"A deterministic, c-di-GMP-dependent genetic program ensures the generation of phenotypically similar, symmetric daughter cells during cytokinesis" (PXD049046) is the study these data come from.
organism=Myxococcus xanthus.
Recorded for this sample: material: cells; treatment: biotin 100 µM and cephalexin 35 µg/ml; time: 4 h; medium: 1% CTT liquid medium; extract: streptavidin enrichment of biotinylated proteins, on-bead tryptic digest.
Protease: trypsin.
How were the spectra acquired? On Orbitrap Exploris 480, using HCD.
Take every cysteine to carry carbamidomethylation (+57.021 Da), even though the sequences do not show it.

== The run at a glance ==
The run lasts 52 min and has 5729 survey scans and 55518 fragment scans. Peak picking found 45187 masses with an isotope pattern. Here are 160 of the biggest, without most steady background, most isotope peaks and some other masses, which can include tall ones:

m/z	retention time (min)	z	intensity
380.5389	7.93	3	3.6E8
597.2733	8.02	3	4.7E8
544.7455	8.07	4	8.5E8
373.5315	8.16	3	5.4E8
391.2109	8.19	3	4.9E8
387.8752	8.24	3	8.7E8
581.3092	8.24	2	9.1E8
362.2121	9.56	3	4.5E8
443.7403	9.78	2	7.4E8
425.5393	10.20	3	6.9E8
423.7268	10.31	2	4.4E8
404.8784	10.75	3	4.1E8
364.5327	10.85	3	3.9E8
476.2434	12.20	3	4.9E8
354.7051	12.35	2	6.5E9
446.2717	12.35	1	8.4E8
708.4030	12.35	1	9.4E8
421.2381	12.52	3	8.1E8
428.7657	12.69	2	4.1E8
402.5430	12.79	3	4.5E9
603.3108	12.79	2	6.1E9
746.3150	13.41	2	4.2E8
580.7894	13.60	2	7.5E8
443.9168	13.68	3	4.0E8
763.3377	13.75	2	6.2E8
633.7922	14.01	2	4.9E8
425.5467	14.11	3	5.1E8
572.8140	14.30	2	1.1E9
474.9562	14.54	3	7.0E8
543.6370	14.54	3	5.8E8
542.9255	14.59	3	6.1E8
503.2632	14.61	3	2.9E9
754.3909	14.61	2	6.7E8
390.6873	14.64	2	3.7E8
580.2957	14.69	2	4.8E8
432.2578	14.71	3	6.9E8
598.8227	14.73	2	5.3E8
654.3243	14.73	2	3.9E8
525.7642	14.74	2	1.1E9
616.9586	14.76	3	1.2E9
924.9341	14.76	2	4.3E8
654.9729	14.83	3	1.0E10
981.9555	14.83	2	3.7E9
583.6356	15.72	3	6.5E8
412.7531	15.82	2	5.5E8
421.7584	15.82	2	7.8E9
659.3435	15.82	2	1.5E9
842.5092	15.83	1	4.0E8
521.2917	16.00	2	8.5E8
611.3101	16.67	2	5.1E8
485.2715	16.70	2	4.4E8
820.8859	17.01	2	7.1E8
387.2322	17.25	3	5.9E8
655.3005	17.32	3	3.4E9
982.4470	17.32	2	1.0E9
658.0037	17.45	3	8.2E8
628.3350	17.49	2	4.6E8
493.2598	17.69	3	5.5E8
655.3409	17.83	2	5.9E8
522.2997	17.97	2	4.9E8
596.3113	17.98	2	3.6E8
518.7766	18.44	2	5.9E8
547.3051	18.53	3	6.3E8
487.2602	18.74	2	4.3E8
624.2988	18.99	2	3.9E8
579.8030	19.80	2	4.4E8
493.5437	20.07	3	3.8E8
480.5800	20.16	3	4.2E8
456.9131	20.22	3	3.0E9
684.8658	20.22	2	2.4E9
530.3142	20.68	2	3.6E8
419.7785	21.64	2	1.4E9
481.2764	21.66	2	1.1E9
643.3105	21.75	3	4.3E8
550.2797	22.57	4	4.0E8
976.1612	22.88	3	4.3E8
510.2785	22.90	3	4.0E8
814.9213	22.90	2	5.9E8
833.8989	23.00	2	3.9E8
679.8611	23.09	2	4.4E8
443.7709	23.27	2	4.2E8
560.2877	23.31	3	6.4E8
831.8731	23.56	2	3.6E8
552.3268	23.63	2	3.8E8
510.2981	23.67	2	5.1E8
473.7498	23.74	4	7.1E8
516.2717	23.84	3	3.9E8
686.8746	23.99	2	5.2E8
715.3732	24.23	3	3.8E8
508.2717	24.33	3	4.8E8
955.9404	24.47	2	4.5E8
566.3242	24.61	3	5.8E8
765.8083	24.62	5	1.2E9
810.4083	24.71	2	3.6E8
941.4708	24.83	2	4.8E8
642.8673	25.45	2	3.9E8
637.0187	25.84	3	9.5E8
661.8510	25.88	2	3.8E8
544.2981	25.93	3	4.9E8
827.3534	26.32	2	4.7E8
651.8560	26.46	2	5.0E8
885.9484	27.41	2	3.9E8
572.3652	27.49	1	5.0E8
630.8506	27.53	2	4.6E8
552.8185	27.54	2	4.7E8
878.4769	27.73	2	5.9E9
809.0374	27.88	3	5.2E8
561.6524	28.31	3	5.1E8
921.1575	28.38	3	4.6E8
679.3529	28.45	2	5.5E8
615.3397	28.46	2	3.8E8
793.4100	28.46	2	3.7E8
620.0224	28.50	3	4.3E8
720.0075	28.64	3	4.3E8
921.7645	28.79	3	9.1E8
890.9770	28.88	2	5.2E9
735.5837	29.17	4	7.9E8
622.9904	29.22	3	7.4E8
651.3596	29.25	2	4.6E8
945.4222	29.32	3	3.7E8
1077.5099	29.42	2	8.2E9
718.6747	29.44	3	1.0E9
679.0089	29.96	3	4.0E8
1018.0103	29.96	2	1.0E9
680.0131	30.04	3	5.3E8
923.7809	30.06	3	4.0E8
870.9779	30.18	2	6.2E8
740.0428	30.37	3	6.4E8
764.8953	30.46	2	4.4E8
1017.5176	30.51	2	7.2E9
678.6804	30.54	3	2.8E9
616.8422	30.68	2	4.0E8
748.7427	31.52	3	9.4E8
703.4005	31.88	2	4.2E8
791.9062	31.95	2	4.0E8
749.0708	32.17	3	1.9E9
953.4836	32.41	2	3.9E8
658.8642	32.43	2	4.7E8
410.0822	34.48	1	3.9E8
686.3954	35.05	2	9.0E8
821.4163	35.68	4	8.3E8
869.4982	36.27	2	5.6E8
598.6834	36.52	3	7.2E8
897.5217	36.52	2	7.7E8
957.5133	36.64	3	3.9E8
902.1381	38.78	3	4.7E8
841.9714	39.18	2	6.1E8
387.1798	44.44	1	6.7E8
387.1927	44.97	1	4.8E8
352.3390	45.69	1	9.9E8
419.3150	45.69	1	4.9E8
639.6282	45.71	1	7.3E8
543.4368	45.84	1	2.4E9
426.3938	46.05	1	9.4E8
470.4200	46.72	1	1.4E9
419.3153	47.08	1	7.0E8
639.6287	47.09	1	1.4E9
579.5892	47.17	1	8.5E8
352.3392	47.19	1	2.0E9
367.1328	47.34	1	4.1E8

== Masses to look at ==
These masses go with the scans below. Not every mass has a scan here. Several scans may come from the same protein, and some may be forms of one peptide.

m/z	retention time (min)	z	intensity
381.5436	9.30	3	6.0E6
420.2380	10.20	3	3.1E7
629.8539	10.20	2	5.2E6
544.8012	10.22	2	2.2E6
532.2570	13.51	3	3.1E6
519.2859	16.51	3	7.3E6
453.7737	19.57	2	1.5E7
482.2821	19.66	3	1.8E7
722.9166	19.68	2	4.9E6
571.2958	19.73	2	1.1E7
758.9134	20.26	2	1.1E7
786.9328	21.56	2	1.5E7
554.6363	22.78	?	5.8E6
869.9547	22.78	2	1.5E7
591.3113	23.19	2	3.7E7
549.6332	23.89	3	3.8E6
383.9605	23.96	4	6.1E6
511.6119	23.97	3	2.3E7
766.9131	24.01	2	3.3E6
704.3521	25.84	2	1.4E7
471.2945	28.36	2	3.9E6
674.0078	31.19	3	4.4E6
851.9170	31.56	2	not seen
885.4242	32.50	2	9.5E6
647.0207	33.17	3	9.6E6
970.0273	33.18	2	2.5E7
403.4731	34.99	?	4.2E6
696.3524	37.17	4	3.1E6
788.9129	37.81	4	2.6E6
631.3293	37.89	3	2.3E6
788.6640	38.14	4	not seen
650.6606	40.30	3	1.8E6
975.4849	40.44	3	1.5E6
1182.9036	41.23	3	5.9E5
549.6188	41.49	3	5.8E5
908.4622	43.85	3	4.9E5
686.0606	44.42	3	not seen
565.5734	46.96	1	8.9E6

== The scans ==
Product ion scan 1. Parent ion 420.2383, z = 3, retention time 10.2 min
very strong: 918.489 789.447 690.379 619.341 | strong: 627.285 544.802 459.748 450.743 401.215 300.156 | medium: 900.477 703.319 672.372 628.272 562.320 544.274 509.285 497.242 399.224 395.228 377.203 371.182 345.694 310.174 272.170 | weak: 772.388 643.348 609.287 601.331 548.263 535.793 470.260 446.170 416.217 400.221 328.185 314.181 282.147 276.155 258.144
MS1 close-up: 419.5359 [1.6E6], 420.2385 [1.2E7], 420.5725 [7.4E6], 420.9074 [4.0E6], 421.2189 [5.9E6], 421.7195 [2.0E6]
First choice: AVAVEVAGGKTEK (prob. 0.99)
Protein: Lon protease 2 (lon2, P36774)
Ion assignments: 276.155 (y2); 377.203 (y3); 562.320 (y5); 619.341 (y6); 310.174 (y6^2); 690.379 (y7); 345.694 (y7^2); 789.447 (y8); 395.228 (y8^2); 918.489 (y9); 459.748 (y9^2); 509.285 (y10^2); 544.802 (y11^2); 470.260 (b5); 258.144 (y2-18); 601.331 (y6-18); 672.372 (y7-18); 900.477 (y9-18); 450.743 (y9-18^2); 535.793 (y11-18^2); 282.147 (internal AVE-18); 300.156 (internal AVE); 314.181 (internal AGGK); 328.185 (internal VEV); 399.224 (internal VAVE); 416.217 (internal GKTE)

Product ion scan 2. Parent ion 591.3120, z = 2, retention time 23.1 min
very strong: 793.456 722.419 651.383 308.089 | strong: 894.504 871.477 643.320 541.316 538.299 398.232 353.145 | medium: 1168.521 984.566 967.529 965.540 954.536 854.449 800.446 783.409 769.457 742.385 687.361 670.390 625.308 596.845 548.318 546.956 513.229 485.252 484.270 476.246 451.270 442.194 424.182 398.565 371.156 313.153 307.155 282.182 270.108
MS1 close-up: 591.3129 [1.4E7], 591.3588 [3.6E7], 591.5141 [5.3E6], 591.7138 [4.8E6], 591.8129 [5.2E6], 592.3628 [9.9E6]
First choice: ESATAALSYLR (prob. 0.99)
Protein: Lon protease 2 (lon2, P36774)
Ion assignments: 451.270 (y3); 538.299 (y4); 651.383 (y5); 722.419 (y6); 793.456 (y7); 894.504 (y8); 965.540 (y9); 270.108 (b3-18); 371.156 (b4-18); 442.194 (b5-18); 513.229 (b6-18)

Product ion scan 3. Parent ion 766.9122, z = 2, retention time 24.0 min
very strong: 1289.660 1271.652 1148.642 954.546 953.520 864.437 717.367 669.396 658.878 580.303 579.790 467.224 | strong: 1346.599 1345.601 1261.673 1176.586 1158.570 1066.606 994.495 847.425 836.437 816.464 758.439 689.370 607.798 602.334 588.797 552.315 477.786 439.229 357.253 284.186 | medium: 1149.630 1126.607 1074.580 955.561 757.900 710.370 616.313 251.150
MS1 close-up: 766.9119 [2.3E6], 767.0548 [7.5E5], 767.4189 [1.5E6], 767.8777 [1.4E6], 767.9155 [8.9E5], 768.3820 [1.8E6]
First choice: TDLHLHFPAGSIPK (prob. 0.99)
Protein: Lon protease 2 (lon2, P36774)
Ion assignments: 357.253 (y3); 669.396 (y7); 816.464 (y8); 953.520 (y9); 1066.606 (y10); 602.334 (y11^2); 658.878 (y12^2); 467.224 (b4); 580.303 (b5); 717.367 (b6); 864.437 (b7); 1176.586 (b11); 588.797 (b11^2); 1289.660 (b12); 1158.570 (b11-18); 579.790 (b11-18^2); 1271.652 (b12-18); 439.229 (a4); 552.315 (a5); 689.370 (a6); 836.437 (a7); 1261.673 (a12); 757.900 (parent-18^2); 251.150 (internal LH)

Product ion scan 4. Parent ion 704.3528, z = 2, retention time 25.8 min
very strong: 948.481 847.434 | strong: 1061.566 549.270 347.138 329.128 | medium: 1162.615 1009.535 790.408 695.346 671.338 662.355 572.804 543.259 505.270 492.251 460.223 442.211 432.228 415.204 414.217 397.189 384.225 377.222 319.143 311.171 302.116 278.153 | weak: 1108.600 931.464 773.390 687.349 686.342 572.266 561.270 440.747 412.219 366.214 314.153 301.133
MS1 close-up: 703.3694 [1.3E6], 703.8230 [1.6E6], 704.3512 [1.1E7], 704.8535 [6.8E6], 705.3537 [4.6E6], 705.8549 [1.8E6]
First choice: GGMTLTGQLGDVMK (prob. 0.99)
Protein: Lon protease 2 (lon2, P36774)
Ion assignments: 278.153 (y2); 377.222 (y3); 492.251 (y4); 549.270 (y5); 662.355 (y6); 790.408 (y7); 847.434 (y8); 948.481 (y9); 1061.566 (y10); 1162.615 (y11); 347.138 (b4); 460.223 (b5); 561.270 (b6); 773.390 (y7-17); 931.464 (y9-17); 572.804 (y11-18^2); 329.128 (b4-18); 442.211 (b5-18); 543.259 (b6-18); 319.143 (a4); 432.228 (a5); 695.346 (parent-18^2)

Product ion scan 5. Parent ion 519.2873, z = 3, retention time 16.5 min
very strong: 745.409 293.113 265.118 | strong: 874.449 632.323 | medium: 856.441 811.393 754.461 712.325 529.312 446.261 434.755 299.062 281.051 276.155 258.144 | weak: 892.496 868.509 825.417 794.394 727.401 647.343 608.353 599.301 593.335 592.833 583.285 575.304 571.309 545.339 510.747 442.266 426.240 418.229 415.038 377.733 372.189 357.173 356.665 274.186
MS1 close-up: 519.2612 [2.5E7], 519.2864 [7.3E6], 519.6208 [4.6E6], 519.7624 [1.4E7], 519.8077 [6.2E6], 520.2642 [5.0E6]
First choice: KQDPNEVISEIKR (prob. 0.90)
Protein: BON domain-containing protein (HNV28_29330, A0A4Y6C910)
Ion assignments: 545.339 (y4); 592.833 (y10^2); 372.189 (b3); 583.285 (b5); 712.325 (b6); 356.665 (b6^2); 811.393 (b7); 593.335 (y10^2 isotope)
Further peaks fit a co-eluting peptide: YELGEGIEK/2 at m/z 519.26, with 276.155 (y2); 293.113 (b2); 446.261 (y4); 575.304 (y5); 632.323 (y6); 745.409 (y7); 874.449 (y8)

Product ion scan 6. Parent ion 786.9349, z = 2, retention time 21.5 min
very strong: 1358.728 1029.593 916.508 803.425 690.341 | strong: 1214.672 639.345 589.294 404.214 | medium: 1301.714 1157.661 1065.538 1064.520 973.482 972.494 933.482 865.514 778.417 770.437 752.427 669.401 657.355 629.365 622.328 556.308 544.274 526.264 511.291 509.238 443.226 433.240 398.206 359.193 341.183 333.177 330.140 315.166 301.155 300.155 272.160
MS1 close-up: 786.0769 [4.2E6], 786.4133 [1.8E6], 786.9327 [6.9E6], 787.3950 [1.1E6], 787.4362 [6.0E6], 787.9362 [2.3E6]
First choice: TLGSGQLLITGQAEGK (prob. 0.99)
Protein: BON domain-containing protein (HNV28_29330, A0A4Y6C910)
Ion assignments: 333.177 (y3); 404.214 (y4); 589.294 (y6); 690.341 (y7); 803.425 (y8); 916.508 (y9); 1029.593 (y10); 1157.661 (y11); 1214.672 (y12); 1301.714 (y13); 1358.728 (y14); 272.160 (b3); 359.193 (b4); 544.274 (b6); 657.355 (b7); 770.437 (b8); 315.166 (y3-18); 341.183 (b4-18); 398.206 (b5-18); 526.264 (b6-18); 639.345 (b7-18); 752.427 (b8-18); 865.514 (b9-18); 629.365 (a7); 778.417 (parent-17^2); 330.140 (internal GSGQ)

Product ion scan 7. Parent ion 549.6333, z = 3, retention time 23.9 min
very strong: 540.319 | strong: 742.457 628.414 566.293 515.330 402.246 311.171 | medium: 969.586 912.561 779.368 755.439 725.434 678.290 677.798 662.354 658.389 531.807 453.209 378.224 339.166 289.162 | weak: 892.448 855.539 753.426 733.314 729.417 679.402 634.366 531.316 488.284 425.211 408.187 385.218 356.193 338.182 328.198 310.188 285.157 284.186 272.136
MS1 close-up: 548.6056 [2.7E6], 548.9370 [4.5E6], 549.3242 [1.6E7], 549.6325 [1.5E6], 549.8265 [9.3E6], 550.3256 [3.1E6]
First choice: LVHGEADGLPGLVVDR (prob. 0.90)
Protein: Class I SAM-dependent rRNA methyltransferase (HNV28_28040, A0A7Y4IMT7)
Ion assignments: 488.284 (y4); 658.389 (y6); 755.439 (y7); 378.224 (y7^2); 779.368 (b8); 892.448 (b9); 272.136 (y2-18)
Further peaks fit a co-eluting peptide: QGGINLLINR/2 at m/z 549.32, with 289.162 (y2); 356.193 (b4); 402.246 (y3); 515.330 (y4); 628.414 (y5); 742.457 (y6); 855.539 (y7); 912.561 (y8); 969.586 (y9)

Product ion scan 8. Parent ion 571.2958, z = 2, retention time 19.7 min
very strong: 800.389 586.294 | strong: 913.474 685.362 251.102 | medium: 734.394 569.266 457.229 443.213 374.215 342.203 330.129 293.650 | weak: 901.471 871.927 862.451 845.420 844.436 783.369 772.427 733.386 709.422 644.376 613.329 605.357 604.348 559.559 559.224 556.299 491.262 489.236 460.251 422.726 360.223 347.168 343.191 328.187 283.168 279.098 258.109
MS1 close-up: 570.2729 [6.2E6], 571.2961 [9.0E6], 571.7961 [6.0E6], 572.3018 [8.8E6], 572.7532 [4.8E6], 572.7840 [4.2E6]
First choice: DLIDVPDQAR (prob. 0.99)
Protein: Lon protease 2 (lon2, P36774)
Ion assignments: 374.215 (y3); 586.294 (y5); 293.650 (y5^2); 685.362 (y6); 800.389 (y7); 913.474 (y8); 342.203 (b3); 457.229 (b4); 556.299 (b5); 569.266 (y5-17); 783.369 (y7-17); 328.187 (internal IDV)
Further peaks fit a co-eluting peptide: DYQELMNVK/2 at m/z 570.27, with 279.098 (b2); 360.223 (y3); 491.262 (y4); 604.348 (y5); 733.386 (y6)

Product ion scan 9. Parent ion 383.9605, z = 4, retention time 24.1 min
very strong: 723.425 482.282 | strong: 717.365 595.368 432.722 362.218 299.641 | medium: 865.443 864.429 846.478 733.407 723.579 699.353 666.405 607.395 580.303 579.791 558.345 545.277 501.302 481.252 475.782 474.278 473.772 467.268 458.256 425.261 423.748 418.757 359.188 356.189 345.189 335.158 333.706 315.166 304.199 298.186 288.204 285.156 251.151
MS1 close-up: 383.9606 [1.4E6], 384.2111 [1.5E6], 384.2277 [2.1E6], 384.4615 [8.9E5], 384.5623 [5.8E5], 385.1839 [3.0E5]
Same neutral mass as scan 3, at another charge and at about the same time. Recurring here: that scan's b5, b6 and b7.
First choice: TDLHLHFPAGSIPK (prob. 0.90)
Protein: Lon protease 2 (lon2, P36774)
Ion assignments: 501.302 (y5); 251.151 (y5^2); 580.303 (b5); 717.365 (b6); 359.188 (b6^2); 864.429 (b7); 432.722 (b7^2); 481.252 (b8^2); 545.277 (b10^2); 699.353 (b6-18); 579.791 (b11-18^2)

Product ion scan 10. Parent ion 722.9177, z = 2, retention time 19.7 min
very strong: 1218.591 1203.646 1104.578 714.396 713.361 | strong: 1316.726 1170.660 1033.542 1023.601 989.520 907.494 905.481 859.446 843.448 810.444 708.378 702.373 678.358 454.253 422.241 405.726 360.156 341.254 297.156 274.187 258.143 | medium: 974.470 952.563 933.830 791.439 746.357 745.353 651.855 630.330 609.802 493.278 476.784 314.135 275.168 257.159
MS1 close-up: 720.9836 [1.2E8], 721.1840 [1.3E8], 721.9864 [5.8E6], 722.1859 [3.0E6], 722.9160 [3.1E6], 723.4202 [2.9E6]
First choice: KLVAQNLNAAFQK (prob. 0.99)
Protein: BON domain-containing protein (HNV28_29330, A0A4Y6C910)
Ion assignments: 275.168 (y2); 422.241 (y3); 493.278 (y4); 678.358 (y6); 791.439 (y7); 905.481 (y8); 1033.542 (y9); 1104.578 (y10); 1203.646 (y11); 1316.726 (y12); 341.254 (b3); 952.563 (b9); 476.784 (b9^2); 1023.601 (b10); 1170.660 (b11); 257.159 (y2-18); 258.143 (y2-17); 714.396 (parent-17^2)

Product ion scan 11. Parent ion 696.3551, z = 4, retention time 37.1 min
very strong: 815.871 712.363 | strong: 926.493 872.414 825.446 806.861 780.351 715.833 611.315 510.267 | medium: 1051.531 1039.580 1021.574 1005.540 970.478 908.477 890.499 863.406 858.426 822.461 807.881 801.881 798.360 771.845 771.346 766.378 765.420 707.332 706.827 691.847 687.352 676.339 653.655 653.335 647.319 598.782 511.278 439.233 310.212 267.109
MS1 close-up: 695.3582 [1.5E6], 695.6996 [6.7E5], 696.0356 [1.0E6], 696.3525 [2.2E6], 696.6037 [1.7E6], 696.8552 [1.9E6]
First choice: EHGLSPDHIDITDEALLTLTTAYTR (prob. 0.90)
Protein: Lon protease 2 (lon2, P36774)
Ion assignments: 439.233 (y3); 510.267 (y4); 611.315 (y5); 712.363 (y6); 825.446 (y7); 926.493 (y8); 1039.580 (y9); 267.109 (b2); 715.833 (b13^2); 780.351 (b14^2); 815.871 (b15^2); 872.414 (b16^2); 908.477 (y8-18); 1021.574 (y9-18); 598.782 (b11-18^2); 706.827 (b13-18^2); 771.346 (b14-18^2); 806.861 (b15-18^2); 863.406 (b16-18^2); 970.478 (b18-18^2); 691.847 (parent-18^4); 707.332 (b13-18^2 isotope); 771.845 (b14-18^2 isotope)

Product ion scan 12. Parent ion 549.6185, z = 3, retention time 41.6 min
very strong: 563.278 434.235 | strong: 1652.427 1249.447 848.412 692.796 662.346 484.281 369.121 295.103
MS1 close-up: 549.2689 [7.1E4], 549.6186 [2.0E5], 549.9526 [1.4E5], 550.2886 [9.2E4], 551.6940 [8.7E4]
First choice: EAALVMIADAVEASTR (prob. 0.90)
Protein: Phosphodiesterase (BHS09_23460, A0AAE6G2H3)
Ion assignments: 434.235 (y4); 563.278 (y5); 662.346 (y6); 848.412 (y8); 484.281 (b5)

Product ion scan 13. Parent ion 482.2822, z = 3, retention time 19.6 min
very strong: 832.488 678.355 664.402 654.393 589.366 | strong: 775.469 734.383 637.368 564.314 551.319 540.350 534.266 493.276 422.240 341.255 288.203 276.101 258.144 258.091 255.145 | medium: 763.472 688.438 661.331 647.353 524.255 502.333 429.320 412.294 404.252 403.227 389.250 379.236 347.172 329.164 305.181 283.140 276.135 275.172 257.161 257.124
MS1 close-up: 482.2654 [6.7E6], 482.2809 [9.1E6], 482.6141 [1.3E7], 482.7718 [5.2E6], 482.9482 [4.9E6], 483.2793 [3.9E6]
The same neutral mass as scan 10, at another charge and at about the same time. The peaks in common include scan 10's b3, y2, y3, y4 and y6.
First choice: KLVAQNLNAAFQK (prob. 0.99)
Protein: BON domain-containing protein (HNV28_29330, A0A4Y6C910)
Ion assignments: 275.172 (y2); 422.240 (y3); 493.276 (y4); 564.314 (y5); 678.355 (y6); 341.255 (b3); 412.294 (b4); 540.350 (b5); 654.393 (b6); 257.161 (y2-18); 258.144 (y2-17); 661.331 (y6-17); 637.368 (b6-17); 257.124 (internal NAA); 347.172 (internal AFQ)
Further peaks fit a co-eluting peptide: MGSVSLLTR/2 at m/z 482.27, with 276.101 (b3); 389.250 (y3); 502.333 (y4); 589.366 (y5); 688.438 (y6); 775.469 (y7); 832.488 (y8)

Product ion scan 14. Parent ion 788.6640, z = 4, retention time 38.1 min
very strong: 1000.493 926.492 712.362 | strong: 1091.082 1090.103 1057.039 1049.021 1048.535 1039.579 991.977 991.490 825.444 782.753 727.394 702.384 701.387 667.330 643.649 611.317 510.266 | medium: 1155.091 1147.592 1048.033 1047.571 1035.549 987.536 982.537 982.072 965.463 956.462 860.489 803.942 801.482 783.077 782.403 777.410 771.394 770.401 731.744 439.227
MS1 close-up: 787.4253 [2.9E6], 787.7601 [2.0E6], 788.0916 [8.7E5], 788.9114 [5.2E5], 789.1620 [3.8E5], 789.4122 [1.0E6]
Against scan 11, this peptide measures about 369.24 Da heavier. Shared peaks include scan 11's y3, y4, y5, y6, y7, y8 and y9. Moved by the same mass, divided by the ion's charge: that scan's b15^2 to 1000.493 (b18^2 here), b16^2 to 1057.039 (b19^2 here).
First choice: QLKEHGLSPDHIDITDEALLTLTTAYTR (prob. 0.90)
Protein: Lon protease 2 (lon2, P36774)
Ion assignments: 439.227 (y3); 510.266 (y4); 611.317 (y5); 712.362 (y6); 825.444 (y7); 926.492 (y8); 1039.579 (y9); 643.649 (b17^3); 1000.493 (b18^2); 667.330 (b18^3); 1057.039 (b19^2); 956.462 (b17-17^2); 991.490 (b18-18^2); 991.977 (b18-17^2); 1048.033 (b19-18^2); 1155.091 (b21-18^2); 1048.535 (b19-18^2 isotope)

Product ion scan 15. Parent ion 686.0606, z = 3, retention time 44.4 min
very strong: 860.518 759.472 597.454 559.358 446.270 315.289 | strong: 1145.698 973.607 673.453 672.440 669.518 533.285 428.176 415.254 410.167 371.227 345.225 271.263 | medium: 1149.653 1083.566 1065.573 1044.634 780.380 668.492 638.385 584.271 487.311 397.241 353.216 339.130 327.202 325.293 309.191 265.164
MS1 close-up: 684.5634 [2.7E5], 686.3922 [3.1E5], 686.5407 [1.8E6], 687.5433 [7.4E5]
First choice: DGPSAGVTILTALTSLLTGIR (prob. 0.99)
Protein: Lon protease 2 (lon2, P36774)
Ion assignments: 345.225 (y3); 446.270 (y4); 559.358 (y5); 672.440 (y6); 759.472 (y7); 860.518 (y8); 973.607 (y9); 487.311 (y9^2); 1044.634 (y10); 1145.698 (y11); 428.176 (b5); 584.271 (b7); 1083.566 (b12); 339.130 (b4-18); 410.167 (b5-18); 780.380 (b9-18); 1065.573 (b12-18); 371.227 (internal GVTI); 415.254 (internal LTSL)

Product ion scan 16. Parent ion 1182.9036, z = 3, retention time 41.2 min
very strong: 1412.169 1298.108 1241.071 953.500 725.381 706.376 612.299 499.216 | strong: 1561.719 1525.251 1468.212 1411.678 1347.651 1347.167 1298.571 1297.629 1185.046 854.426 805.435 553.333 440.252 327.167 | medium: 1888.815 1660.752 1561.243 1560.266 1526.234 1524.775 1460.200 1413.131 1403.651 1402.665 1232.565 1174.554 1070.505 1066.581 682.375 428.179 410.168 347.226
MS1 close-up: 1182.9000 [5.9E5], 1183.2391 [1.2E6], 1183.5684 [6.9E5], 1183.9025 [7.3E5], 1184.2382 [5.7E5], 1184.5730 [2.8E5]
First choice: GDPSAALLEVLDPEQNNTFSDHYLDVPFDLSK (prob. 0.90)
Protein: Lon protease 2 (lon2, P36774)
Ion assignments: 347.226 (y3); 706.376 (y6); 805.435 (y7); 1070.505 (y18^2); 1241.071 (y21^2); 1297.629 (y22^2); 1347.167 (y23^2); 1411.678 (y24^2); 1468.212 (y25^2); 1524.775 (y26^2); 1560.266 (y27^2); 428.179 (b5); 499.216 (b6); 612.299 (b7); 725.381 (b8); 854.426 (b9); 953.500 (b10); 1066.581 (b11); 1174.554 (y20-18^2); 1232.565 (y21-17^2); 1402.665 (y24-18^2); 410.168 (b5-18); 1412.169 (b26-18^2); 327.167 (internal PSAA); 440.252 (internal PSAAL); 553.333 (internal PSAALL)

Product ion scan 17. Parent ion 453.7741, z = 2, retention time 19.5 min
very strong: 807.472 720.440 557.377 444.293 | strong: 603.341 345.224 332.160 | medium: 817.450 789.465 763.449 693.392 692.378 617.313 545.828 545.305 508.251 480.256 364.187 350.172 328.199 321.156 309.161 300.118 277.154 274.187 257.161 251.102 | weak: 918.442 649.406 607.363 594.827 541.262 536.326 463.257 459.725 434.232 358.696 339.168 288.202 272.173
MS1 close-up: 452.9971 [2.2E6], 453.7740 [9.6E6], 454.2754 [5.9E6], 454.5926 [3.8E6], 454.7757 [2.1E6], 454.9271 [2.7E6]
First choice: VSYLVAVR (prob. 0.99)
Protein: BON domain-containing protein (HNV28_29330, A0A4Y6C910)
Ion assignments: 274.187 (y2); 345.224 (y3); 444.293 (y4); 557.377 (y5); 720.440 (y6); 807.472 (y7); 350.172 (b3); 463.257 (b4); 257.161 (y2-17); 328.199 (y3-17); 789.465 (y7-18); 332.160 (b3-18); 251.102 (internal SY); 277.154 (internal YL); 364.187 (internal SYL)

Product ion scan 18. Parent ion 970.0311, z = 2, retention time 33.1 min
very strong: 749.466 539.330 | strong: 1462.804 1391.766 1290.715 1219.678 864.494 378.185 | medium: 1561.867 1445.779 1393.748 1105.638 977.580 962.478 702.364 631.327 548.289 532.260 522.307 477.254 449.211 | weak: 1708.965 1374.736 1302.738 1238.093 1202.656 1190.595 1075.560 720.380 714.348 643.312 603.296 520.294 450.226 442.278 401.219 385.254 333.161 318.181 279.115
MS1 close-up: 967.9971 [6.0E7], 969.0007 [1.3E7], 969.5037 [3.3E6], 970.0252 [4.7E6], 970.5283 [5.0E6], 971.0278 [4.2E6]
First choice: VMFVATANQLDPIPGPLR (prob. 0.99)
Protein: Lon protease 2 (lon2, P36774)
Ion assignments: 385.254 (y3); 442.278 (y4); 539.330 (y5); 749.466 (y7); 864.494 (y8); 977.580 (y9); 1105.638 (y10); 1219.678 (y11); 1290.715 (y12); 1391.766 (y13); 1462.804 (y14); 1561.867 (y15); 378.185 (b3); 477.254 (b4); 548.289 (b5); 720.380 (b7); 962.478 (b9); 1075.560 (b10); 1190.595 (b11); 522.307 (y5-17); 1202.656 (y11-17); 1374.736 (y13-17); 1445.779 (y14-17); 631.327 (b6-18); 702.364 (b7-18); 520.294 (a5); 279.115 (internal MF); 318.181 (internal FVA)

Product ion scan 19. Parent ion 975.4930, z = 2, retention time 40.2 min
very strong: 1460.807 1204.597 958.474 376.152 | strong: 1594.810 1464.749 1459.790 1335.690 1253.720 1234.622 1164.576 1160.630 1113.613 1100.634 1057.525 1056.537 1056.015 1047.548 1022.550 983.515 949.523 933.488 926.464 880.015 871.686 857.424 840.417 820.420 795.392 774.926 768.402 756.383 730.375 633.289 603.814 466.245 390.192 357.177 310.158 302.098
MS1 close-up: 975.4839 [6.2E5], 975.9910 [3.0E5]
First choice: NELEFIFVTHMDDVLK (prob. 0.90)
Protein: Lon protease 2 (lon2, P36774)
Ion assignments: 857.424 (y7); 958.474 (y8); 1057.525 (y9); 1204.597 (y10); 1464.749 (y12); 357.177 (b3); 633.289 (b5)

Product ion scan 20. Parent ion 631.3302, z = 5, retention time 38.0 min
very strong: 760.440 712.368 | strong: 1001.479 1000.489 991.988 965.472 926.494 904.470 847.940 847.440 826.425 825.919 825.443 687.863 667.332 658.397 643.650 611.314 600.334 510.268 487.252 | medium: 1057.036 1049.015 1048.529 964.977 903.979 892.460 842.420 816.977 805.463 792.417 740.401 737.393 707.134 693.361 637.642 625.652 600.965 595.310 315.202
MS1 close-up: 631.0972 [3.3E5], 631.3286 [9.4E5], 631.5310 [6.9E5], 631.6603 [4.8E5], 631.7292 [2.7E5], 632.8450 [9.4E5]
First choice: QLKEHGLSPDHIDITDEALLTLTTAYTR with an M+1 precursor (prob. 0.90)
Protein: Lon protease 2 (lon2, P36774)
Ion assignments: 510.268 (y4); 611.314 (y5); 712.368 (y6); 825.443 (y7); 926.494 (y8); 693.361 (b6); 792.417 (b14^2); 964.977 (b17^2); 643.650 (b17^3); 1000.489 (b18^2); 667.332 (b18^3); 1057.036 (b19^2); 487.252 (b9-17^2); 991.988 (b18-17^2); 1048.529 (b19-17^2); 965.472 (b17^2 isotope)

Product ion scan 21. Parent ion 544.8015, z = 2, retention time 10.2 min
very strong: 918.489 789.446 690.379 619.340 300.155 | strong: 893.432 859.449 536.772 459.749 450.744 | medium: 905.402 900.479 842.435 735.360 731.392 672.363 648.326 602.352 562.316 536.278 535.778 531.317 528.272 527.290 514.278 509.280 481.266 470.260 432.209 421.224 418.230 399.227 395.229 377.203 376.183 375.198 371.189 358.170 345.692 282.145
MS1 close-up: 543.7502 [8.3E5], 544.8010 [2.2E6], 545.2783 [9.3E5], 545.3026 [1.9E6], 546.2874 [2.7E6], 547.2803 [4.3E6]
Relative to scan 1, this peptide measures about 170.10 Da lighter. The two peak together, so the shorter may have broken off the longer in the ion source. Shared peaks include that scan's y6, y7, y7^2, y8, y8^2, y9, y9^2 and y10^2. Shifted by that mass: scan 1's b5 to 300.155 (b3 here).
First choice: AVEVAGGKTEK (prob. 0.99)
Protein: Lon protease 2 (lon2, P36774)
Ion assignments: 377.203 (y3); 562.316 (y5); 619.340 (y6); 690.379 (y7); 345.692 (y7^2); 789.446 (y8); 395.229 (y8^2); 918.489 (y9); 459.749 (y9^2); 509.280 (y10^2); 300.155 (b3); 399.227 (b4); 470.260 (b5); 672.363 (y7-18); 900.479 (y9-18); 450.744 (y9-18^2); 282.145 (b3-18)

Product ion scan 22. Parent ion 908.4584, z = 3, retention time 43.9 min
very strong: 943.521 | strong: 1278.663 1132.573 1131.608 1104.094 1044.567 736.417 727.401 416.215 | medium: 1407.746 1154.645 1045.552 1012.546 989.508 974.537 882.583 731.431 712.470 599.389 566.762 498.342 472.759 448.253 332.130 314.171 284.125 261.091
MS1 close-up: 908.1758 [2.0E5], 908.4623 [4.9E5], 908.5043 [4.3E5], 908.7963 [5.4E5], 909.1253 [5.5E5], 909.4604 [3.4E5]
First choice: MEATVLDSWVLAEFSTPDALVTATR (prob. 0.90)
Protein: DUF3341 domain-containing protein (BHS09_30425, A0A4Y6D2V2)
Ion assignments: 448.253 (y4); 731.431 (y7); 943.521 (y9); 1044.567 (y10); 1131.608 (y11); 1278.663 (y12); 261.091 (b2); 332.130 (b3); 284.125 (internal PDA); 314.171 (internal LAE)

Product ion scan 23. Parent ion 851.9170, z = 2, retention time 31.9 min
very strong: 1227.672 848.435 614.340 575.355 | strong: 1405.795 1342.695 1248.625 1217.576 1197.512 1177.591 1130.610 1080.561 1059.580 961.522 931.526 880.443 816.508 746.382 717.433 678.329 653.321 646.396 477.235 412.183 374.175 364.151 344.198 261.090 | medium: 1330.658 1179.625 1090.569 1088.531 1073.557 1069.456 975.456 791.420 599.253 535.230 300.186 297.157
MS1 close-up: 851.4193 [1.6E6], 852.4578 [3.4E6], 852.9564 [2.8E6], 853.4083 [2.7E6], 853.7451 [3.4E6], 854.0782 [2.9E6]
First choice: MEIIELTGYTFEEK (prob. 0.60)
Protein: Lon protease 2 (lon2, P36774), if the peptide is right
Ion assignments: 653.321 (y5); 261.090 (b2); 374.175 (b3); 535.230 (y4-17)

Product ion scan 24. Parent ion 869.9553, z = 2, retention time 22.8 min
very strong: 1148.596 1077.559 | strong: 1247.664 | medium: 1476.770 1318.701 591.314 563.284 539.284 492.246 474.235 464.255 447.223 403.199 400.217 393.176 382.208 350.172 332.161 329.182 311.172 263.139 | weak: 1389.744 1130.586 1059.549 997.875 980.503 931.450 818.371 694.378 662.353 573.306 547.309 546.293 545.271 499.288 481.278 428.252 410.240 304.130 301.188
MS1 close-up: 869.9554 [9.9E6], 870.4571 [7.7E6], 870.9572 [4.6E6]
First choice: VYSAAVAPGTQFTGELK (prob. 0.99)
Protein: Putative lipoprotein MlpA (mlpA, P38371)
Ion assignments: 547.309 (y5); 694.378 (y6); 980.503 (y9); 1077.559 (y10); 539.284 (y10^2); 1148.596 (y11); 1247.664 (y12); 1318.701 (y13); 1389.744 (y14); 1476.770 (y15); 263.139 (b2); 350.172 (b3); 492.246 (b5); 591.314 (b6); 662.353 (b7); 428.252 (y4-18); 1059.549 (y10-18); 1130.586 (y11-18); 332.161 (b3-18); 403.199 (b4-18); 474.235 (b5-18); 573.306 (b6-18); 329.182 (internal SAAV); 393.176 (internal YSAA)

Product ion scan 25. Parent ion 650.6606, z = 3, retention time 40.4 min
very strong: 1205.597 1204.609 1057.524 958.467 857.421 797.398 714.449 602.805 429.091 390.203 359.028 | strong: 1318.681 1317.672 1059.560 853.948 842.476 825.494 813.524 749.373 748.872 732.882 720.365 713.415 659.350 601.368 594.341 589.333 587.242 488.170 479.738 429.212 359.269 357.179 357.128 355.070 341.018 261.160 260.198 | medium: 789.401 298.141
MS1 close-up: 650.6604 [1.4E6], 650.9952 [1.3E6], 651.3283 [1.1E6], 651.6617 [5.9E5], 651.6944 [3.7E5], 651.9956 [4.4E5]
The same neutral mass as scan 19, in a different charge state and at about the same time. Shared peaks include scan 19's b3, y7, y8, y9 and y10.
First choice: NELEFIFVTHMDDVLK (prob. 0.99)
Protein: Lon protease 2 (lon2, P36774)
Ion assignments: 260.198 (y2); 359.269 (y3); 720.365 (y6); 857.421 (y7); 429.212 (y7^2); 958.467 (y8); 479.738 (y8^2); 1057.524 (y9); 1204.609 (y10); 602.805 (y10^2); 1317.672 (y11); 659.350 (y11^2); 732.882 (y12^2); 797.398 (y13^2); 853.948 (y14^2); 357.179 (b3); 261.160 (internal FI); 390.203 (internal LEF); 1318.681 (y11 isotope)

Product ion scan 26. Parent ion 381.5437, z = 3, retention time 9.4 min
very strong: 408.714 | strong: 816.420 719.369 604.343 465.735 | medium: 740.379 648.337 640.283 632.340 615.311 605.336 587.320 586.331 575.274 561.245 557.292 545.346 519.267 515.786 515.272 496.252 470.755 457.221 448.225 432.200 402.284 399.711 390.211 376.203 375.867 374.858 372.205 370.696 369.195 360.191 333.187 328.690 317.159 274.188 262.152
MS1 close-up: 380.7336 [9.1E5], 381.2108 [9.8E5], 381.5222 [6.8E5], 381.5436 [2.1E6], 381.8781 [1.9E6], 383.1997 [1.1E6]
First choice: IVNPDSDKVR (prob. 0.99)
Protein: BON domain-containing protein (HNV28_29330, A0A4Y6C910)
Ion assignments: 274.188 (y2); 402.284 (y3); 604.343 (y5); 719.369 (y6); 360.191 (y6^2); 816.420 (y7); 408.714 (y7^2); 465.735 (y8^2); 515.272 (y9^2); 586.331 (y5-18); 587.320 (y5-17); 399.711 (y7-18^2); 457.221 (y8-17^2); 375.867 (parent-17^3); 376.203 (parent-17^3 isotope)

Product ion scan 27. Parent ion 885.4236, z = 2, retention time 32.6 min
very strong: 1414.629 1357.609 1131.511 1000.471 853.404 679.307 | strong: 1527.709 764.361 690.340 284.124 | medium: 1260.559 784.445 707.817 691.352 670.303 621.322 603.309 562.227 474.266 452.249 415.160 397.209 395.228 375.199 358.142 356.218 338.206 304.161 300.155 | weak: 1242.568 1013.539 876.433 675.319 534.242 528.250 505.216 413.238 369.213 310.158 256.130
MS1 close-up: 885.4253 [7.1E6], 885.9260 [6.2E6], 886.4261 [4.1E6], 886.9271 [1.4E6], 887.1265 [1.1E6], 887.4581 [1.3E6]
First choice: EILGPEMFYSEVAER (prob. 0.99)
Protein: Lon protease 2 (lon2, P36774)
Ion assignments: 304.161 (y2); 375.199 (y3); 474.266 (y4); 603.309 (y5); 690.340 (y6); 853.404 (y7); 1000.471 (y8); 1131.511 (y9); 1260.559 (y10); 1357.609 (y11); 679.307 (y11^2); 1414.629 (y12); 707.817 (y12^2); 1527.709 (y13); 764.361 (y13^2); 356.218 (b3); 413.238 (b4); 670.303 (y11-18^2); 338.206 (b3-18); 395.228 (b4-18); 621.322 (b6-18); 284.124 (internal GPE); 300.155 (internal EVA); 358.142 (internal PEM); 397.209 (internal LGPE)

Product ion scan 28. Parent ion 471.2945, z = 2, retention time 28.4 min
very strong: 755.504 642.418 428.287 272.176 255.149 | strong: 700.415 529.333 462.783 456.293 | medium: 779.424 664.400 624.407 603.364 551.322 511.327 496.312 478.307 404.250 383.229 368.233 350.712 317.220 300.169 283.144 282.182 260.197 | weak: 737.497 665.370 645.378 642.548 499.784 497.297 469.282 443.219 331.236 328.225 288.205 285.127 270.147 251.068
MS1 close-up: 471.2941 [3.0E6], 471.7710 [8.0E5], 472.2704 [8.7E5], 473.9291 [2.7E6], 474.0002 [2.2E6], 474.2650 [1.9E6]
First choice: WLLTPALK (prob. 0.99)
Protein: arsenite-transporting ATPase (HNV28_33585, A0A7Y4MV00)
Ion assignments: 260.197 (y2); 331.236 (y3); 428.287 (y4); 529.333 (y5); 642.418 (y6); 755.504 (y7); 300.169 (b2); 511.327 (y5-18); 624.407 (y6-18); 737.497 (y7-18); 272.176 (a2); 462.783 (parent-17^2); 270.147 (internal TPA); 282.182 (internal PAL); 328.225 (internal LLT); 383.229 (internal LTPA)

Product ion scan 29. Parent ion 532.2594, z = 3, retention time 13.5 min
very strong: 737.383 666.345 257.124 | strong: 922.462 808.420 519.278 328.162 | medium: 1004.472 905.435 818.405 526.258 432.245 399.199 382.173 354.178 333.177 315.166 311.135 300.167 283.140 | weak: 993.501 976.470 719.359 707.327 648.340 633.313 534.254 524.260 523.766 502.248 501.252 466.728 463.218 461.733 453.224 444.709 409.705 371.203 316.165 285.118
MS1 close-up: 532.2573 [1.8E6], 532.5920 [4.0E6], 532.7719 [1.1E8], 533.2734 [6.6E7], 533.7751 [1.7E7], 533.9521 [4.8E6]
First choice: QGTERPGSGCFLGTK (prob. 0.60)
Protein: Peptide methionine sulfoxide reductase MsrB (msrB, Q1D9V3), if the peptide is right
Ion assignments: 354.178 (y6-18^2); 526.258 (parent-18^3)
Further peaks fit a co-eluting peptide: AANAAFSVEGK/2 at m/z 532.77, with 257.124 (b3); 328.162 (b4); 333.177 (y3); 399.199 (b5); 432.245 (y4); 519.278 (y5); 666.345 (y6); 737.383 (y7); 808.420 (y8); 922.462 (y9); 993.501 (y10)

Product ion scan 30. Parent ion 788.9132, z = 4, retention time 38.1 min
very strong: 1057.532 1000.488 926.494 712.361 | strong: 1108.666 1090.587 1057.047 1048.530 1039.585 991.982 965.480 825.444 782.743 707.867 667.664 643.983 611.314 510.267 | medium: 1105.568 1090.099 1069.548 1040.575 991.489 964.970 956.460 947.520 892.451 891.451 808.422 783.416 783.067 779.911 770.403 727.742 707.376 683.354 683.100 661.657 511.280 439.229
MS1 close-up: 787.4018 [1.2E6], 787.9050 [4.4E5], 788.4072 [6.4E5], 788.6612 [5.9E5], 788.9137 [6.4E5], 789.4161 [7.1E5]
First choice: QLKEHGLSPDHIDITDEALLTLTTAYTR with an M+1 precursor (prob. 0.90)
Protein: Lon protease 2 (lon2, P36774)
Ion assignments: 439.229 (y3); 510.267 (y4); 611.314 (y5); 712.361 (y6); 825.444 (y7); 926.494 (y8); 1039.585 (y9); 1105.568 (b10); 964.970 (b17^2); 1000.488 (b18^2); 808.422 (y7-17); 891.451 (b16-18^2); 956.460 (b17-17^2); 991.489 (b18-18^2); 991.982 (b18-17^2); 965.480 (b17^2 isotope)

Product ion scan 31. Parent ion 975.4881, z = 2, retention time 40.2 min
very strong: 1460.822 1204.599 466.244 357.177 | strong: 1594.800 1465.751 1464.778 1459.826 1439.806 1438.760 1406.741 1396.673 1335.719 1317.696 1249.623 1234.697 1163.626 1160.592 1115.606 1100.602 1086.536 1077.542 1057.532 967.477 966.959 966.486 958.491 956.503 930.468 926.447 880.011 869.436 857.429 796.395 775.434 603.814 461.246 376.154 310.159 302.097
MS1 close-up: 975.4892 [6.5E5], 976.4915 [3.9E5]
The same neutral mass as scan 25, in a different charge state and at about the same time. Shared peaks include that scan's b3, y7, y9, y10 and y11.
First choice: NELEFIFVTHMDDVLK (prob. 0.90)
Protein: Lon protease 2 (lon2, P36774)
Ion assignments: 857.429 (y7); 1057.532 (y9); 1204.599 (y10); 1317.696 (y11); 1464.778 (y12); 357.177 (b3); 966.486 (parent-18^2); 966.959 (parent-17^2)

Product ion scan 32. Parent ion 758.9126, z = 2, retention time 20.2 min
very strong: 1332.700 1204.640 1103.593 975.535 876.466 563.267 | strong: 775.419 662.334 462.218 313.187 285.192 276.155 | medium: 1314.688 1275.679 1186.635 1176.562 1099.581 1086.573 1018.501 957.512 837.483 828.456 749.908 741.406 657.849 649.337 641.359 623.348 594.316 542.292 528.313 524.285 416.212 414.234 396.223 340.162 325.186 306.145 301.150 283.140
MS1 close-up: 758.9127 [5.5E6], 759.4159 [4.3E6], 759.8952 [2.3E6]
First choice: ALGATQVTLVTGEKE (prob. 0.99)
Protein: DUF3341 domain-containing protein (BHS09_30425, A0A4Y6D2V2)
Ion assignments: 276.155 (y2); 462.218 (y4); 563.267 (y5); 662.334 (y6); 775.419 (y7); 876.466 (y8); 975.535 (y9); 1103.593 (y10); 1204.640 (y11); 1275.679 (y12); 1332.700 (y13); 313.187 (b4); 414.234 (b5); 542.292 (b6); 641.359 (b7); 1086.573 (y10-17); 1186.635 (y11-18); 594.316 (y11-17^2); 1314.688 (y13-18); 657.849 (y13-18^2); 396.223 (b5-18); 524.285 (b6-18); 623.348 (b7-18); 837.483 (b9-18); 285.192 (a4); 749.908 (parent-18^2); 283.140 (internal ATQ-18); 301.150 (internal ATQ); 416.212 (internal TGEK)

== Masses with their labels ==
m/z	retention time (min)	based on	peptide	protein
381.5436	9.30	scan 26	IVNPDSDKVR	BON domain-containing protein (A0A4Y6C910)
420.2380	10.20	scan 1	AVAVEVAGGKTEK	lon2
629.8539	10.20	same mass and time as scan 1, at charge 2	AVAVEVAGGKTEK	lon2
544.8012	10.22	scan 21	AVEVAGGKTEK	lon2
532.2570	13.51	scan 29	QGTERPGSGCFLGTK (uncertain)	msrB, if the peptide is right
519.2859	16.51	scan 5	KQDPNEVISEIKR	BON domain-containing protein (A0A4Y6C910)
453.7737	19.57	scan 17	VSYLVAVR	BON domain-containing protein (A0A4Y6C910)
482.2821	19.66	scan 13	KLVAQNLNAAFQK	BON domain-containing protein (A0A4Y6C910)
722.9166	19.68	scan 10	KLVAQNLNAAFQK	BON domain-containing protein (A0A4Y6C910)
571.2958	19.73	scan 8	DLIDVPDQAR	lon2
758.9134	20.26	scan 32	ALGATQVTLVTGEKE	DUF3341 domain-containing protein (A0A4Y6D2V2)
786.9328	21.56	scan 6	TLGSGQLLITGQAEGK	BON domain-containing protein (A0A4Y6C910)
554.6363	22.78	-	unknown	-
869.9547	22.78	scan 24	VYSAAVAPGTQFTGELK	mlpA
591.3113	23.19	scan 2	ESATAALSYLR	lon2
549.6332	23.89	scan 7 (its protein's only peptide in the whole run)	LVHGEADGLPGLVVDR	Class I SAM-dependent rRNA methyltransferase (A0A7Y4IMT7) (rests on one peptide)
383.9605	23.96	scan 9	TDLHLHFPAGSIPK	lon2
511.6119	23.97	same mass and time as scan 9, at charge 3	TDLHLHFPAGSIPK	lon2
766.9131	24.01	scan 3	TDLHLHFPAGSIPK	lon2
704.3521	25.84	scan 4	GGMTLTGQLGDVMK	lon2
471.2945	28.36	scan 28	WLLTPALK	arsenite-transporting ATPase (A0A7Y4MV00)
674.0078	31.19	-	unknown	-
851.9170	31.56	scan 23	MEIIELTGYTFEEK (uncertain)	lon2, if the peptide is right
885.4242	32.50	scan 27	EILGPEMFYSEVAER	lon2
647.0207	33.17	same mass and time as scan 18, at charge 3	VMFVATANQLDPIPGPLR	lon2
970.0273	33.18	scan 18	VMFVATANQLDPIPGPLR	lon2
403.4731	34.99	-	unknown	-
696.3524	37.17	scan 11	EHGLSPDHIDITDEALLTLTTAYTR	lon2
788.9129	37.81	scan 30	QLKEHGLSPDHIDITDEALLTLTTAYTR with an M+1 precursor	lon2
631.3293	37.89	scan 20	QLKEHGLSPDHIDITDEALLTLTTAYTR with an M+1 precursor	lon2
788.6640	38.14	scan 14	QLKEHGLSPDHIDITDEALLTLTTAYTR	lon2
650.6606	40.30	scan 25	NELEFIFVTHMDDVLK	lon2
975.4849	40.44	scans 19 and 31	NELEFIFVTHMDDVLK	lon2
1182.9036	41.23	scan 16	GDPSAALLEVLDPEQNNTFSDHYLDVPFDLSK	lon2
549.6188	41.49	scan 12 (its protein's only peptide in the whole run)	EAALVMIADAVEASTR	Phosphodiesterase (A0AAE6G2H3) (rests on one peptide)
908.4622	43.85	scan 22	MEATVLDSWVLAEFSTPDALVTATR	DUF3341 domain-containing protein (A0A4Y6D2V2)
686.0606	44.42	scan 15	DGPSAGVTILTALTSLLTGIR	lon2
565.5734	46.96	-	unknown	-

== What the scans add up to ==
- Scans 1, 2, 3, 4, 8, 9, 11, 14, 15, 16, 18, 19, 20, 21, 25, 27, 30 and 31: 13 peptides of Lon protease 2 (lon2, P36774). These scans cover residues 457-506, 534-561, 578-590, 600-614, 645-669, 685-719 and 766-791 of its 827 residues. Scan 23 may belong here too.
- Scans 5, 6, 10, 13, 17 and 26: 5 peptides of BON domain-containing protein (HNV28_29330, A0A4Y6C910). These scans cover residues 61-76, 89-109, 163-175 and 450-459 of its 482 residues.
- Scans 22 and 32: 2 peptides of DUF3341 domain-containing protein (BHS09_30425, A0A4Y6D2V2). These scans cover residues 1-25 and 167-181 of its 181 residues.